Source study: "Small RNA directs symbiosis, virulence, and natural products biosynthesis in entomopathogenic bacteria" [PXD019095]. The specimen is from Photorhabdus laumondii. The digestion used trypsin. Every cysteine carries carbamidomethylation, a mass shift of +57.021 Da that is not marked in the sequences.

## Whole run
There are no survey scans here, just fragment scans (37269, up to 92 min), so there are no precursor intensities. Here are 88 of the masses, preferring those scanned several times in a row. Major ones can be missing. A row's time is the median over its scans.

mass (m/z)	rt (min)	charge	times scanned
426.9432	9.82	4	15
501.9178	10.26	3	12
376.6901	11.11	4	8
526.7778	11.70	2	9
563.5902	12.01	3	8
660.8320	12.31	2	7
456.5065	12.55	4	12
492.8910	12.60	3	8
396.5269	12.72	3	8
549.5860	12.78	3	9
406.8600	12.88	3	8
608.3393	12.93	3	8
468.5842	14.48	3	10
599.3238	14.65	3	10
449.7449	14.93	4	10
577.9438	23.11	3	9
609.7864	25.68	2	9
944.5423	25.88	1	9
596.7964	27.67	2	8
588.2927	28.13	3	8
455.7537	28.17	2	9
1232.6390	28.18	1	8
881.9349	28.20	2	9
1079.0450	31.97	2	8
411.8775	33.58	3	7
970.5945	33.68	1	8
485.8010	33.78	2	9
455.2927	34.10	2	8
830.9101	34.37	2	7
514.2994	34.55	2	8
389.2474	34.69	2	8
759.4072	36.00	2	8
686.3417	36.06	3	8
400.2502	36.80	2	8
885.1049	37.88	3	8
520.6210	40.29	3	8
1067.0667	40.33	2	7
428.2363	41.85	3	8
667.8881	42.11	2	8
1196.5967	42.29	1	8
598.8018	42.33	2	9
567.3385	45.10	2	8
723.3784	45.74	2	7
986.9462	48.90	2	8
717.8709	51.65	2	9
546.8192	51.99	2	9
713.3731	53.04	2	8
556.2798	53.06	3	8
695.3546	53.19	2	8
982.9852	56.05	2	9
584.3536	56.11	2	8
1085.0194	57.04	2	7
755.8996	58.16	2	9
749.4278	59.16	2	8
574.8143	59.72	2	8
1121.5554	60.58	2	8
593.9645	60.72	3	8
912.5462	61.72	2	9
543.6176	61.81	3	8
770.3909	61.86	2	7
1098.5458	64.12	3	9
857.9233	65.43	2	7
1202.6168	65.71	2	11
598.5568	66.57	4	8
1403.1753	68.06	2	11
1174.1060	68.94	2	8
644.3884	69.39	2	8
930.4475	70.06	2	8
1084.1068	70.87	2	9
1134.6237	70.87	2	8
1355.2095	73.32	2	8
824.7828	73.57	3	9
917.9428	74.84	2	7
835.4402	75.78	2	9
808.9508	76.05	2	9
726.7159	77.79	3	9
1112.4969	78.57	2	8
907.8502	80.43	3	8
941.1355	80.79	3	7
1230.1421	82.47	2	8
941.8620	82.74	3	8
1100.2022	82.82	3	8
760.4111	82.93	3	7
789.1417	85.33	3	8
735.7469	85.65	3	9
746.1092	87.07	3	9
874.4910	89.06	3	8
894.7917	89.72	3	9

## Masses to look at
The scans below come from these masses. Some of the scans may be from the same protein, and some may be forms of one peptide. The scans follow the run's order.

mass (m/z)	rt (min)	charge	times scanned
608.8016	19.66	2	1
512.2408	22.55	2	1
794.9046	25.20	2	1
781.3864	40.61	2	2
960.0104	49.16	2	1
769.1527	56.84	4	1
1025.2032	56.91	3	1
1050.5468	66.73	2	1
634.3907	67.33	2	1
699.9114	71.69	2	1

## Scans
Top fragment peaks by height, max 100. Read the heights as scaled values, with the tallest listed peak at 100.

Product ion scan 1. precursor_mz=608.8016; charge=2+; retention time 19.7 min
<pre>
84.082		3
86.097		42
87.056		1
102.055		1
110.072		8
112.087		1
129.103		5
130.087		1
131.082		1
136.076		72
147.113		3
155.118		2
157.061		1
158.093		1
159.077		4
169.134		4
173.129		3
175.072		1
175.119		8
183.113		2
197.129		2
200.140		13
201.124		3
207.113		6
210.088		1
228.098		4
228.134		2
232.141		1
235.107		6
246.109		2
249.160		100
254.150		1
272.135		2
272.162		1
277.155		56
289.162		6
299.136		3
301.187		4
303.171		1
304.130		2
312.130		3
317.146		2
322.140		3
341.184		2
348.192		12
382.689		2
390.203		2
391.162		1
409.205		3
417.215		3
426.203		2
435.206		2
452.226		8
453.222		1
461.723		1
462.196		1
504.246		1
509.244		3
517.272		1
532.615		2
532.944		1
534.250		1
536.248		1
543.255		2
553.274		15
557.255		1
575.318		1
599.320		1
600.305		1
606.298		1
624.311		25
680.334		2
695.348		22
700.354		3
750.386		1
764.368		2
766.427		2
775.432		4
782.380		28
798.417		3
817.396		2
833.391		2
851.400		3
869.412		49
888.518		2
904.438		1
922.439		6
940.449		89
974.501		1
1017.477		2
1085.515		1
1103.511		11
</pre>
Peak assignments: imm(L/I) = 86.097; imm(R-NH3) = 112.087; internal-AS-CO = 131.082; imm(Y) = 136.076; internal-SS-H2O = 157.061; y1-NH3 = 158.093; internal-AS = 159.077; internal-SS = 175.072; y1 = 175.119; internal-YA-CO = 207.113; internal-ASS-H2O = 228.098; y2 = 232.141; internal-YA = 235.107; internal-ASS = 246.109; a2 = 249.160; y3-NH3 = 272.135; b2 = 277.155; y3 = 289.162; internal-YAS-H2O = 304.130; internal-ASSA = 317.146; internal-YAS = 322.140; b3 = 348.192; y8-H2O(2+) = 382.689; b4-H2O = 417.215; y9-H2O(2+) = 426.203; y4 = 452.226; y4 13C = 453.222; y10-H2O(2+) = 461.723; b5-H2O = 504.246; y5-NH3 = 536.248; y11-H2O(2+) = 543.255; y5 = 553.274; y6-H2O = 606.298; y6 = 624.311; y7 = 695.348; y8-H2O = 764.368; y8 = 782.380; y9-H2O = 851.400; y9 = 869.412; y10-H2O = 922.439; y10 = 940.449; y11 = 1103.511
Potential peptides:
#1 LYASSAATYGGR (confidence 99%)

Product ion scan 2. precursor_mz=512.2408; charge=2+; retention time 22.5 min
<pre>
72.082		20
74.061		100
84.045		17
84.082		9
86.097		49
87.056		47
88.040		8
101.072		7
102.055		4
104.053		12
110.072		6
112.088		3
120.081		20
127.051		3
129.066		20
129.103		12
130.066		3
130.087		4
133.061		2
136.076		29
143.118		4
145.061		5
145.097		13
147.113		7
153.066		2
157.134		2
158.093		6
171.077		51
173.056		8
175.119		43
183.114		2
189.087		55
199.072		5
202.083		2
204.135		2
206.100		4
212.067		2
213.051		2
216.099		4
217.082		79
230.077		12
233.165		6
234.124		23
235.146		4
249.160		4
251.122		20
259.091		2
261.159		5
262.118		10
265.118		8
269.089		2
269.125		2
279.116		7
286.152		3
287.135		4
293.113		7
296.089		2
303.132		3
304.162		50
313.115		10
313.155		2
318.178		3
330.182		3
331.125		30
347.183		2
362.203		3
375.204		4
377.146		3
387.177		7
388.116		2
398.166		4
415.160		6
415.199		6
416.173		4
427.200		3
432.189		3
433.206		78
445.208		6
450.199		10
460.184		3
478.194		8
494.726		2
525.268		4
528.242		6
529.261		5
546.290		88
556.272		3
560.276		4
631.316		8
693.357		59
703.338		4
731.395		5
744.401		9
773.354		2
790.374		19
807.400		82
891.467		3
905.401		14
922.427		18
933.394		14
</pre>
Peak assignments: a1 = 74.061; imm(E-H2O) = 84.045; imm(L/I) = 86.097; imm(N) = 87.056; imm(D) = 88.040; imm(E) = 102.055; imm(R-NH3) = 112.088; imm(F) = 120.081; y1-NH3 = 158.093; y1 = 175.119; a2 = 189.087; b2-H2O = 199.072; internal-DN-CO = 202.083; b2 = 217.082; internal-DN = 230.077; internal-FI-CO = 233.165; internal-NF-CO = 234.124; internal-EE = 259.091; internal-FI = 261.159; internal-NF = 262.118; y2-H2O = 286.152; y2-NH3 = 287.135; a3 = 303.132; y2 = 304.162; b3-H2O = 313.115; b3 = 331.125; y5(2+) = 347.183; internal-NFI = 375.204; internal-DNF = 377.146; y3-H2O = 415.199; y3-NH3 = 416.173; y3 = 433.206; a4 = 450.199; b4-H2O = 460.184; b4 = 478.194; y4-NH3 = 529.261; y4 = 546.290; y5 = 693.357; y6-NH3 = 790.374; y6 = 807.400; y7-NH3 = 905.401; y7 = 922.427
Potential peptides:
#1 TDNFIEER (confidence 99%)

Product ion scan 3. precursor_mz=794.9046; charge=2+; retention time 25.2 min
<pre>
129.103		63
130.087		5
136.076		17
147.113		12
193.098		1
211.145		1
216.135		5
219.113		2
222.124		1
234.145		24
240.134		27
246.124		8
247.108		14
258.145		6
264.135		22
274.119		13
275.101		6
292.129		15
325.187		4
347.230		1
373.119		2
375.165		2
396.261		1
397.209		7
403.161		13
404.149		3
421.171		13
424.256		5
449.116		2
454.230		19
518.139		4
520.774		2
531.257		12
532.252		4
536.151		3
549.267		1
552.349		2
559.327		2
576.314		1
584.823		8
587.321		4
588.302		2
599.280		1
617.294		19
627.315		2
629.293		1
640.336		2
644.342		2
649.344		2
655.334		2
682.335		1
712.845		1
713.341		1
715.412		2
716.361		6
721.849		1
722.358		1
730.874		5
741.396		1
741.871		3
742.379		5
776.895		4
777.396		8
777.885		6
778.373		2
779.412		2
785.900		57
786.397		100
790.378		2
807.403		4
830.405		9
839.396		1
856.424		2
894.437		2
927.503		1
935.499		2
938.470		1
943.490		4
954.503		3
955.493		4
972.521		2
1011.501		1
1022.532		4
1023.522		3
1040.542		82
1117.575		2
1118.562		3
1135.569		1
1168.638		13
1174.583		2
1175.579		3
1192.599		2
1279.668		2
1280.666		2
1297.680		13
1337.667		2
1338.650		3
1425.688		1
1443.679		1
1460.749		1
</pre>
Peak assignments: y1-H2O = 129.103; y1-NH3 = 130.087; imm(Y) = 136.076; y1 = 147.113; internal-PL = 211.145; y2-H2O = 216.135; y2 = 234.145; internal-EK-H2O = 240.134; internal-EK = 258.145; a2 = 264.135; b2-H2O = 274.119; b2-NH3 = 275.101; b2 = 292.129; internal-PLN = 325.187; y3 = 397.209; b3-H2O = 403.161; b3-NH3 = 404.149; b3 = 421.171; internal-PLNV = 424.256; y4 = 454.230; y9(2+) = 520.774; b4-H2O = 531.257; b4-H2O 13C = 532.252; b4 = 549.267; y10-NH3(2+) = 576.314; y10(2+) = 584.823; internal-PLNVY = 587.321; y5-H2O = 599.280; y5 = 617.294; b5-NH3 = 629.293; y11-H2O(2+) = 640.336; internal-PLNVYG = 644.342; y11(2+) = 649.344; b12-H2O(2+) = 712.845; b12-NH3(2+) = 713.341; y6 = 716.361; b12(2+) = 721.849; y12-NH3(2+) = 722.358; y12(2+) = 730.874; b6-H2O = 741.396; b6-NH3 = 742.379; prec-H2O(2+) = 785.900; prec-NH3(2+) = 786.397; y7 = 830.405; b7-NH3 = 856.424; y8 = 943.490; b8-H2O = 954.503; b8-NH3 = 955.493; b8 = 972.521; y9-H2O = 1022.532; y9-NH3 = 1023.522; y9 = 1040.542; b9-H2O = 1117.575; b9-NH3 = 1118.562; y10 = 1168.638; b10-H2O = 1174.583; b10-NH3 = 1175.579; b10 = 1192.599; y11-H2O = 1279.668; y11-H2O 13C = 1280.666; y11 = 1297.680; b11-NH3 = 1338.650; y12 = 1460.749
Potential peptides:
#1 QYEKPLNVYGYSK (confidence 99%)

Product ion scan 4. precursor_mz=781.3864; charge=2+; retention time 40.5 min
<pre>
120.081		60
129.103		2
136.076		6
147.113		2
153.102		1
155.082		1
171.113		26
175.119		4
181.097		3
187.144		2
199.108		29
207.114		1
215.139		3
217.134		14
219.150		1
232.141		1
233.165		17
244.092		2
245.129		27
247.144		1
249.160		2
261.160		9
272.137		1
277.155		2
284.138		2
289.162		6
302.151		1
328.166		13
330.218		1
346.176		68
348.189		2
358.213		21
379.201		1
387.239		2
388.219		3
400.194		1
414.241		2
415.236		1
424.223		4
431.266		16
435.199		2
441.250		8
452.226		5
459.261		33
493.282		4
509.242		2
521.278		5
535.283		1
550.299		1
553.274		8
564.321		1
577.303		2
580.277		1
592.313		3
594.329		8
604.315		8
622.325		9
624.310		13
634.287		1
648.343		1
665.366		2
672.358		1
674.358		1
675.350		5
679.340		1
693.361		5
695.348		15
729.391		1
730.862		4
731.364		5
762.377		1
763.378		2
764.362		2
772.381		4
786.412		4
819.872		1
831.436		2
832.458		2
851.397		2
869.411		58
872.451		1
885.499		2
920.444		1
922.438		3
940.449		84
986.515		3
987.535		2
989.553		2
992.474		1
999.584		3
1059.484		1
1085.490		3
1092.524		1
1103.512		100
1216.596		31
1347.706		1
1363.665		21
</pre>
Against scan 1, this peptide measures about 345.17 Da heavier. Recurring here: scan 1's y3, y4, y5, y6, y7, y9, y10 and y11. Shifted by that mass: scan 1's b2 to 622.325 (b5 here), b3 to 693.361 (b6 here).
Peak assignments: imm(F) = 120.081; imm(Y) = 136.076; a2 = 171.113; y1 = 175.119; b2-H2O = 181.097; b2 = 199.108; internal-PF-CO = 217.134; y2 = 232.141; internal-PF = 245.129; internal-LY-CO = 249.160; y3-NH3 = 272.137; internal-LY = 277.155; y3 = 289.162; b3-H2O = 328.166; b3 = 346.176; internal-PFL = 358.213; internal-FLY = 424.223; a4 = 431.266; b4-H2O = 441.250; y4 = 452.226; b4 = 459.261; internal-PFLY = 521.278; y5 = 553.274; internal-PFLYA = 592.313; a5 = 594.329; b5-H2O = 604.315; b5 = 622.325; y6 = 624.310; a6 = 665.366; b6-H2O = 675.350; internal-PFLYAS = 679.340; b6 = 693.361; y7 = 695.348; y14(2+) = 730.862; y14(2+) 13C = 731.364; b7-H2O = 762.377; y8-H2O = 764.362; prec-H2O(2+) = 772.381; y9-H2O = 851.397; y9 = 869.411; b9-H2O = 920.444; y10-H2O = 922.438; y10 = 940.449; y11 = 1103.512; y12 = 1216.596; y13 = 1363.665
Potential peptides:
#1 TPFLYASSAATYGGR (confidence 99%)
Probable co-eluting peptide: VFTEVTVGGPLSNNK, charge 2, m/z 781.41; its peaks: y1 = 147.113; b2 = 247.144; y2 = 261.160; b3 = 348.189; y7 = 729.391; y8 = 786.412; y10 = 986.515

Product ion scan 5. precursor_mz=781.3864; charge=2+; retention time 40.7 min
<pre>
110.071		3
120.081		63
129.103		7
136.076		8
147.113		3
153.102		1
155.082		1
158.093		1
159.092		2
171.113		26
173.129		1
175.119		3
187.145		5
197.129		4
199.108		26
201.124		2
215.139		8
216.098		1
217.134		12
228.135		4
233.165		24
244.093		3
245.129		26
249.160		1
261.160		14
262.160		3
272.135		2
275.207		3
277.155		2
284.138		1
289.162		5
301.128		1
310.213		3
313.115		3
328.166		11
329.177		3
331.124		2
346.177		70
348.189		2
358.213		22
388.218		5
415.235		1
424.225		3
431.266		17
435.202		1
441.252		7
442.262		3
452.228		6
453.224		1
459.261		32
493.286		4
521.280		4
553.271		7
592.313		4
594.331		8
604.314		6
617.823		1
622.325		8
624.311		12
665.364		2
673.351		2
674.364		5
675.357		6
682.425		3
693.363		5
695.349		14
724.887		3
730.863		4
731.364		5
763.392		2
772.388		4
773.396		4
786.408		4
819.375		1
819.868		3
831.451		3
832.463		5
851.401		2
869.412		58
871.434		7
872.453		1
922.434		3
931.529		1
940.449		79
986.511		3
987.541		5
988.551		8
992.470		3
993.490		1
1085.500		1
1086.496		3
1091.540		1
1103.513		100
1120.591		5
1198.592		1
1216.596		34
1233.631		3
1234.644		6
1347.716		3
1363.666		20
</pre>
Same precursor as scan 4 and at about the same time. Shared peaks include scan 4's y6, y7, y9, y10, y11, y12, y13 and y14(2+).
Peak assignments: imm(F) = 120.081; imm(Y) = 136.076; y1-NH3 = 158.093; a2 = 171.113; y1 = 175.119; b2 = 199.108; internal-PF-CO = 217.134; internal-FL-CO = 233.165; internal-PF = 245.129; internal-LY-CO = 249.160; internal-FL = 261.160; internal-FL 13C = 262.160; y3-NH3 = 272.135; internal-LY = 277.155; y3 = 289.162; b3-H2O = 328.166; b3 = 346.177; internal-LYA = 348.189; internal-PFL = 358.213; internal-FLY = 424.225; a4 = 431.266; b4-H2O = 441.252; y4 = 452.228; y4 13C = 453.224; b4 = 459.261; internal-PFLY = 521.280; y5 = 553.271; internal-PFLYA = 592.313; a5 = 594.331; b5-H2O = 604.314; b5 = 622.325; y6 = 624.311; a6 = 665.364; b6-H2O = 675.357; b6 = 693.363; y7 = 695.349; y14(2+) = 730.863; y14(2+) 13C = 731.364; prec-H2O(2+) = 772.388; y9-H2O = 851.401; y9 = 869.412; y10-H2O = 922.434; y10 = 940.449; y11-H2O = 1085.500; y11-NH3 = 1086.496; y11 = 1103.513; y12-H2O = 1198.592; y12 = 1216.596; y13 = 1363.666
Potential peptides:
#1 TPFLYASSAATYGGR (confidence 99%)
Probable co-eluting peptide: ITLNMGVGEAIADKK, charge 2, m/z 780.43; its peaks: y1 = 147.113; b2 = 215.139; y2 = 275.207; b4 = 442.262; b8 = 786.408; y8 = 831.451; b10 = 986.511; y10 = 987.541

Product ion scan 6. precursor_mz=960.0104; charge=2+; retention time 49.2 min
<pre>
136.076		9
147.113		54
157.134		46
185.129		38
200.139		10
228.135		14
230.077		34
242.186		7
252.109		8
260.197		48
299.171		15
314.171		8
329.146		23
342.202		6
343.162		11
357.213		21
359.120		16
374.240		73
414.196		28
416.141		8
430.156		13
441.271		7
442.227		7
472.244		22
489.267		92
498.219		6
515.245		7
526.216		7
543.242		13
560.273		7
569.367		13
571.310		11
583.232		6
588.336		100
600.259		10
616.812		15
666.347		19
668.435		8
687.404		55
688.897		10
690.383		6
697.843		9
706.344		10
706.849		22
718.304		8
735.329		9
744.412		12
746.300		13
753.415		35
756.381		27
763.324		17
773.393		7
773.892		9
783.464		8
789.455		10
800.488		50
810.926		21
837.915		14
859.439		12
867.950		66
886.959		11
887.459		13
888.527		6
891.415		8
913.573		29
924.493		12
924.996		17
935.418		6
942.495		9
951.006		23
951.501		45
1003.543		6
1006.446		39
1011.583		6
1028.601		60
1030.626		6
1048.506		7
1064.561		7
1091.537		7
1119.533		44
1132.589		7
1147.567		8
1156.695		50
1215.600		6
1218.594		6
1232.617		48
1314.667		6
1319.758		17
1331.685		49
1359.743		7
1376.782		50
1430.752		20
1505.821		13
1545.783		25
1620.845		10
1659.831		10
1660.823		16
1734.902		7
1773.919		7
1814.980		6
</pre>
Peak assignments: imm(Y) = 136.076; y1 = 147.113; a2 = 157.134; b2 = 185.129; internal-LN-CO = 200.139; internal-LN = 228.135; internal-ND = 230.077; y2-H2O = 242.186; y2 = 260.197; b3 = 299.171; internal-VVD = 314.171; internal-VDN = 329.146; internal-DIL = 342.202; internal-LND = 343.162; y3-NH3 = 357.213; internal-NDE = 359.120; y3 = 374.240; b4 = 414.196; internal-NDEG = 416.141; internal-DILV = 441.271; internal-VDNL = 442.227; y4-NH3 = 472.244; y4 = 489.267; a5 = 515.245; b5-NH3 = 526.216; b5 = 543.242; b10(2+) = 560.273; y5-NH3 = 571.310; b6-NH3 = 583.232; y5 = 588.336; b6 = 600.259; b11(2+) = 616.812; b12(2+) = 666.347; y6 = 687.404; y12(2+) = 688.897; a7 = 735.329; y13-H2O(2+) = 744.412; b7-NH3 = 746.300; y13(2+) = 753.415; b7 = 763.324; b14(2+) = 773.393; b14(2+) 13C = 773.892; y7-NH3 = 783.464; y7 = 800.488; y14(2+) = 810.926; y15-NH3(2+) = 859.439; y15(2+) = 867.950; b16(2+) = 886.959; b16(2+) 13C = 887.459; b8 = 891.415; y8 = 913.573; y16(2+) = 924.493; y16(2+) 13C = 924.996; prec-H2O(2+) = 951.006; prec-NH3(2+) = 951.501; b9 = 1006.446; y9 = 1028.601; a10 = 1091.537; b10 = 1119.533; y10 = 1156.695; b11-NH3 = 1215.600; b11 = 1232.617; b12-NH3 = 1314.667; y11 = 1319.758; b12 = 1331.685; y12-NH3 = 1359.743; y12 = 1376.782; b13 = 1430.752; y13 = 1505.821; b14 = 1545.783; y14 = 1620.845; b15 = 1659.831; b15 13C = 1660.823; y15 = 1734.902
Potential peptides:
#1 ALNDEGYKDILVVDNLK (confidence 99%)

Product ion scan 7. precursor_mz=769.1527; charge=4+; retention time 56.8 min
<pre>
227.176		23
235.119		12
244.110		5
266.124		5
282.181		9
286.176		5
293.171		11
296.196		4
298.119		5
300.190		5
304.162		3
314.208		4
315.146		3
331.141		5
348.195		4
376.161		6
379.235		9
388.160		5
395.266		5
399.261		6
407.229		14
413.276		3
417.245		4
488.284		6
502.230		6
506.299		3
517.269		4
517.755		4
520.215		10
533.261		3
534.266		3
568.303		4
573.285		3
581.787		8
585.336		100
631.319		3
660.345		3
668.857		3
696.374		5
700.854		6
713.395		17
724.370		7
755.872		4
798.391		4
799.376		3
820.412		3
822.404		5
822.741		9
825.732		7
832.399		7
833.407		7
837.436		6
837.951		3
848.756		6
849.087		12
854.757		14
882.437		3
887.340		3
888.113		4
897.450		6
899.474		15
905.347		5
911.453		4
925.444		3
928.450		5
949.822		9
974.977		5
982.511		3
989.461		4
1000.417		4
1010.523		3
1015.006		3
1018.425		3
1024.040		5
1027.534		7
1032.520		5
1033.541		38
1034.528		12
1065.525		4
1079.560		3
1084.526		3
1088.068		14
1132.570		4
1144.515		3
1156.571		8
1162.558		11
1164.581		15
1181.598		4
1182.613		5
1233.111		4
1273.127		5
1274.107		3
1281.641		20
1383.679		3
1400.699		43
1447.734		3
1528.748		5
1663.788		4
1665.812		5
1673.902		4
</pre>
Peak assignments: b2 = 227.176; internal-PH = 235.119; internal-HQ = 266.124; internal-PAL = 282.181; internal-SVV = 286.176; y5(2+) = 293.171; b3-H2O = 296.196; internal-LSV = 300.190; y2 = 304.162; b3 = 314.208; internal-QW = 315.146; y6-H2O(2+) = 348.195; b4-H2O = 395.266; internal-LSVV = 399.261; b4 = 413.276; y3 = 417.245; y4 = 488.284; internal-QPFE = 502.230; internal-PHGEI = 534.266; y5-NH3 = 568.303; y5 = 585.336; y6-NH3 = 696.374; y11(2+) = 700.854; y6 = 713.395; y12-H2O(2+) = 755.872; y20(3+) = 822.404; y20(3+) 13C = 822.741; y13(2+) = 833.407; y21(3+) = 854.757; y7 = 899.474; y24(3+) = 949.822; y16(2+) = 1015.006; b18(2+) = 1024.040; y8 = 1027.534; b19-NH3(2+) = 1079.560; b19(2+) = 1088.068; y9 = 1156.571; y19(2+) = 1164.581; y20(2+) = 1233.111; y21-NH3(2+) = 1273.127; y21(2+) = 1281.641; y11-NH3 = 1383.679; y11 = 1400.699; y12 = 1528.748; y13 = 1665.812; b15 = 1673.902
Potential peptides:
#1 ILSVVPHGEIYTVHQPFEQWQPALER (confidence 99%)

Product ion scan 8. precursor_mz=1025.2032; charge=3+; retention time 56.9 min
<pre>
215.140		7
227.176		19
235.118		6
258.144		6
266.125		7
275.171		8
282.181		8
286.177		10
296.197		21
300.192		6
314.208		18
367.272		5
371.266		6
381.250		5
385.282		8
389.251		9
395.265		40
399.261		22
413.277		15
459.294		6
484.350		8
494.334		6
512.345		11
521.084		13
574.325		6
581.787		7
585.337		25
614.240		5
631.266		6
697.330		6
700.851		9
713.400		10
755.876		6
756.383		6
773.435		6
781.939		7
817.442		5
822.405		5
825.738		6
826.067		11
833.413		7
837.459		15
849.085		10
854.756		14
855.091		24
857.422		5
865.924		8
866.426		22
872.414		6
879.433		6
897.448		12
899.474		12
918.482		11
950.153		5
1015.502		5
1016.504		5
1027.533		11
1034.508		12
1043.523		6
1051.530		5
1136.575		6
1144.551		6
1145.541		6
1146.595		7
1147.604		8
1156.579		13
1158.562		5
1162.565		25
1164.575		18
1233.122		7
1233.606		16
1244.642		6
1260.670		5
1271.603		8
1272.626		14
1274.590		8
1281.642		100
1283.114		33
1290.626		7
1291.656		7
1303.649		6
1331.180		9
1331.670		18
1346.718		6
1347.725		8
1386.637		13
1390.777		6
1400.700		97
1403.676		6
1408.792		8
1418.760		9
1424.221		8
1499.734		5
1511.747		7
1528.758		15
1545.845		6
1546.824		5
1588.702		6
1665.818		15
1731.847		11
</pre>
The same neutral mass as scan 7, at another charge and at about the same time. The peaks in common include that scan's y11, y11(2+), y12, y13, y13(2+), y19(2+), y20(2+) and y21(2+).
Peak assignments: b2 = 227.176; internal-PH = 235.118; internal-HQ = 266.125; internal-PAL = 282.181; internal-SVV = 286.177; b3-H2O = 296.197; internal-LSV = 300.192; b3 = 314.208; a4 = 385.282; b4-H2O = 395.265; internal-LSVV = 399.261; b4 = 413.277; a5 = 484.350; b5-H2O = 494.334; b5 = 512.345; y5 = 585.337; internal-PHGEIY = 697.330; y11(2+) = 700.851; y6 = 713.400; y12-H2O(2+) = 755.876; y12-H2O(2+) 13C = 756.383; b14(2+) = 773.435; y13(2+) = 833.413; b15(2+) = 837.459; y7 = 899.474; y8 = 1027.533; y9 = 1156.579; y19(2+) = 1164.575; y20(2+) = 1233.122; y20(2+) 13C = 1233.606; y21-H2O(2+) = 1272.626; y21(2+) = 1281.642; y10 = 1303.649; y22(2+) = 1331.180; y22(2+) 13C = 1331.670; b13-H2O = 1390.777; y11 = 1400.700; b13 = 1408.792; y24(2+) = 1424.221; y12-NH3 = 1511.747; y12 = 1528.758; b14 = 1545.845; b14 13C = 1546.824; y13 = 1665.818
Potential peptides:
#1 ILSVVPHGEIYTVHQPFEQWQPALER (confidence 99%)

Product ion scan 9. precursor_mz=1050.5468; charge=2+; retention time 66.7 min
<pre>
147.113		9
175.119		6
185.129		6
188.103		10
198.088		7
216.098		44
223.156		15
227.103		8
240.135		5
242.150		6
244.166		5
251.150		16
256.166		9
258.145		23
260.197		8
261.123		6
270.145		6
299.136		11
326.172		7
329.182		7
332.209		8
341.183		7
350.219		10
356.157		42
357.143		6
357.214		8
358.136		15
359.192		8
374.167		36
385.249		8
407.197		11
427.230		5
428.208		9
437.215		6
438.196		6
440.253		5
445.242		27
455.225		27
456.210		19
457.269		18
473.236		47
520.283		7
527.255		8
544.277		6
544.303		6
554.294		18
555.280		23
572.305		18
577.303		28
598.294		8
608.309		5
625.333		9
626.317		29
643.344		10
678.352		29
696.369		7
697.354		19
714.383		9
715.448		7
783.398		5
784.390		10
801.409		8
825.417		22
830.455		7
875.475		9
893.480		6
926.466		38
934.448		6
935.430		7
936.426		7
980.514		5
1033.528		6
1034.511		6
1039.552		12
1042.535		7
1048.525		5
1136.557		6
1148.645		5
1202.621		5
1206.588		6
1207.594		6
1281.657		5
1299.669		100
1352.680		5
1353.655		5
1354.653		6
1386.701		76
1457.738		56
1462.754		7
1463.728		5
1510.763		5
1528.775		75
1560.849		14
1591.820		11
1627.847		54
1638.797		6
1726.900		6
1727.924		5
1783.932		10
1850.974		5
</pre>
Peak assignments: y1 = 147.113; a2 = 188.103; b2-H2O = 198.088; b2 = 216.098; internal-VAA = 242.150; internal-GVV = 256.166; y2-H2O = 258.145; internal-PY = 261.123; b3-H2O = 299.136; internal-VAAS = 329.182; b4-H2O = 356.157; b4-NH3 = 357.143; internal-TGVV = 357.214; internal-TTGV = 359.192; b4 = 374.167; y3 = 407.197; a5 = 445.242; b5-H2O = 455.225; b5-NH3 = 456.210; b5 = 473.236; y4 = 520.283; a6 = 544.303; b6-H2O = 554.294; b6-NH3 = 555.280; b6 = 572.305; y5 = 577.303; b7-H2O = 625.333; b7-NH3 = 626.317; b7 = 643.344; y6 = 678.352; b8-H2O = 696.369; b8-NH3 = 697.354; b8 = 714.383; b9-H2O = 783.398; b9-NH3 = 784.390; b9 = 801.409; y7 = 825.417; y8 = 926.466; y9 = 1039.552; y10 = 1202.621; y11-H2O = 1281.657; y11 = 1299.669; y12 = 1386.701; y13 = 1457.738; y14-H2O = 1510.763; y14 = 1528.775; y15 = 1627.847; y16 = 1726.900; y16 13C = 1727.924; y17 = 1783.932
Potential peptides:
#1 NTTGVVAASPYITFTGLMEK (confidence 90%)

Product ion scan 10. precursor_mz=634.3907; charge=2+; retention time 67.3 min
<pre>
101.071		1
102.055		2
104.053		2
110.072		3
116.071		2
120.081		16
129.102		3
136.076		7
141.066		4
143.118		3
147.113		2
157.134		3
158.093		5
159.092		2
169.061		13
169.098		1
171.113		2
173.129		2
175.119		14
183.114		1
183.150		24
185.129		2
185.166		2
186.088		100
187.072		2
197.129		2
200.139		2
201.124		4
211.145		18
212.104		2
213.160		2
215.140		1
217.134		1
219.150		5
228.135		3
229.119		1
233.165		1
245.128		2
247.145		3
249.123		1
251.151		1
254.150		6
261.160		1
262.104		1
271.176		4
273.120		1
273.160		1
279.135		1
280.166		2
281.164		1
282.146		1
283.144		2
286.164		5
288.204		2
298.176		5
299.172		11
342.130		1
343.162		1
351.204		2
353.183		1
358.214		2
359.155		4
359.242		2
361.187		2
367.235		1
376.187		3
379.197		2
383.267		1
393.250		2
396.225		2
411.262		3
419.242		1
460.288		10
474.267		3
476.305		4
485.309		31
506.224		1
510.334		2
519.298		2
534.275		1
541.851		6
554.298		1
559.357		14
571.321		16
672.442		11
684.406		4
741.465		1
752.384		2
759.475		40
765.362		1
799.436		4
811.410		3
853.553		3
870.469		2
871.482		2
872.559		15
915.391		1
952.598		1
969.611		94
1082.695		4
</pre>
Peak assignments: internal-AL-CO = 157.134; a2 = 158.093; b2-NH3 = 169.061; internal-LS-CO = 173.129; y1 = 175.119; internal-LS-H2O = 183.114; internal-LP-CO = 183.150; internal-AL = 185.129; internal-LV-CO = 185.166; b2 = 186.088; internal-NL-CO = 200.139; internal-LS = 201.124; internal-LP = 211.145; internal-LV = 213.160; internal-NL = 228.135; a3 = 271.176; internal-PLS-H2O = 280.166; b3-H2O = 281.164; b3-NH3 = 282.146; y2 = 288.204; internal-PLS = 298.176; b3 = 299.172; y3 = 359.242; b4-NH3 = 379.197; b4 = 396.225; internal-LPLS = 411.262; y4 = 460.288; y9-H2O(2+) = 476.305; y9(2+) = 485.309; internal-PLSLV = 510.334; y10(2+) = 541.851; y5 = 559.357; y6 = 672.442; y7-H2O = 741.465; y7 = 759.475; y8 = 872.559; y9 = 969.611; y10 = 1082.695
Potential peptides:
#1 ANLPLSLVTALR (confidence 99%)

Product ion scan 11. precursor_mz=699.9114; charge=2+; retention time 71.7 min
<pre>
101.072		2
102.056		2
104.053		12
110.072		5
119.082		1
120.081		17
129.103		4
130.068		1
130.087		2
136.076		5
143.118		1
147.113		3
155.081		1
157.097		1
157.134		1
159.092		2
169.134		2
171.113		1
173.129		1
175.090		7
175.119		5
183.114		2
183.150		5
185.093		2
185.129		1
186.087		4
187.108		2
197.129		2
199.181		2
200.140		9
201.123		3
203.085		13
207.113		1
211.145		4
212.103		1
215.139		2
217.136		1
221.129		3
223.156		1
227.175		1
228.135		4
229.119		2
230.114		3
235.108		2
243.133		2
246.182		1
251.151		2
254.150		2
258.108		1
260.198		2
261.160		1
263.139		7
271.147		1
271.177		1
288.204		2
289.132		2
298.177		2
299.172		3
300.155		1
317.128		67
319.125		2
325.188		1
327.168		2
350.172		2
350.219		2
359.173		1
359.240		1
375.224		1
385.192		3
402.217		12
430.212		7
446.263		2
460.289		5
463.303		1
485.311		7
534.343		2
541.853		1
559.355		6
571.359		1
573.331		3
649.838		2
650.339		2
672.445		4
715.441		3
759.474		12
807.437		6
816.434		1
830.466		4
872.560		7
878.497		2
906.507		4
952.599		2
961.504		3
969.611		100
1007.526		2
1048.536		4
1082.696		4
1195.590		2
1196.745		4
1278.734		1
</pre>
Compared with scan 10, the neutral mass is about 131.04 Da heavier. Recurring here: scan 10's y5, y6, y7, y8, y9, y9(2+), y10 and y10(2+). Shifted by that mass: that scan's b2 to 317.128 (b3 here), b3 to 430.212 (b4 here).
Peak assignments: imm(M) = 104.053; internal-AL-CO = 157.134; internal-LS-CO = 173.129; a2 = 175.090; y1 = 175.119; internal-LS-H2O = 183.114; internal-LP-CO = 183.150; internal-AL = 185.129; internal-AN = 186.087; internal-NL-CO = 200.140; internal-LS = 201.123; b2 = 203.085; internal-LP = 211.145; internal-NL = 228.135; y2-NH3 = 271.177; y2 = 288.204; a3 = 289.132; internal-PLS = 298.177; internal-ANL = 299.172; b3 = 317.128; internal-NLP = 325.188; y3 = 359.240; a4 = 402.217; b4 = 430.212; y4 = 460.289; y9(2+) = 485.311; y10(2+) = 541.853; y5 = 559.355; y6 = 672.445; y7 = 759.474; y8 = 872.560; y9 = 969.611; y10 = 1082.696; y11 = 1196.745
Potential peptides:
#1 MANLPLSLVTALR (confidence 99%)

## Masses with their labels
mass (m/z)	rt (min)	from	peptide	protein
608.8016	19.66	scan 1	LYASSAATYGGR	hldD
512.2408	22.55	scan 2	TDNFIEER	hldD
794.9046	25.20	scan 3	QYEKPLNVYGYSK	hldD
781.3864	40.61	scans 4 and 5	TPFLYASSAATYGGR	hldD
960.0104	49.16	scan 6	ALNDEGYKDILVVDNLK	hldD
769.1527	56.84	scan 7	ILSVVPHGEIYTVHQPFEQWQPALER	lolE
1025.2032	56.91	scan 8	ILSVVPHGEIYTVHQPFEQWQPALER	lolE
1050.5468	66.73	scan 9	NTTGVVAASPYITFTGLMEK	lolE
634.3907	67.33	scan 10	ANLPLSLVTALR	lolE
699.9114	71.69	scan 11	MANLPLSLVTALR	lolE

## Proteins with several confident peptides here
- Scans 1, 2, 3, 4, 5 and 6: 5 peptides of ADP-L-glycero-D-manno-heptose-6-epimerase (hldD, Q7MY46). These scans cover residues 18-34 and 109-144 of its 312 residues.
- Scans 7, 8, 9, 10 and 11: 4 peptides of Lipoprotein-releasing ABC transporter permease subunit LolE (lolE, A0A6L9JFN9). These scans cover residues 1-13, 60-85 and 88-107 of its 415 residues.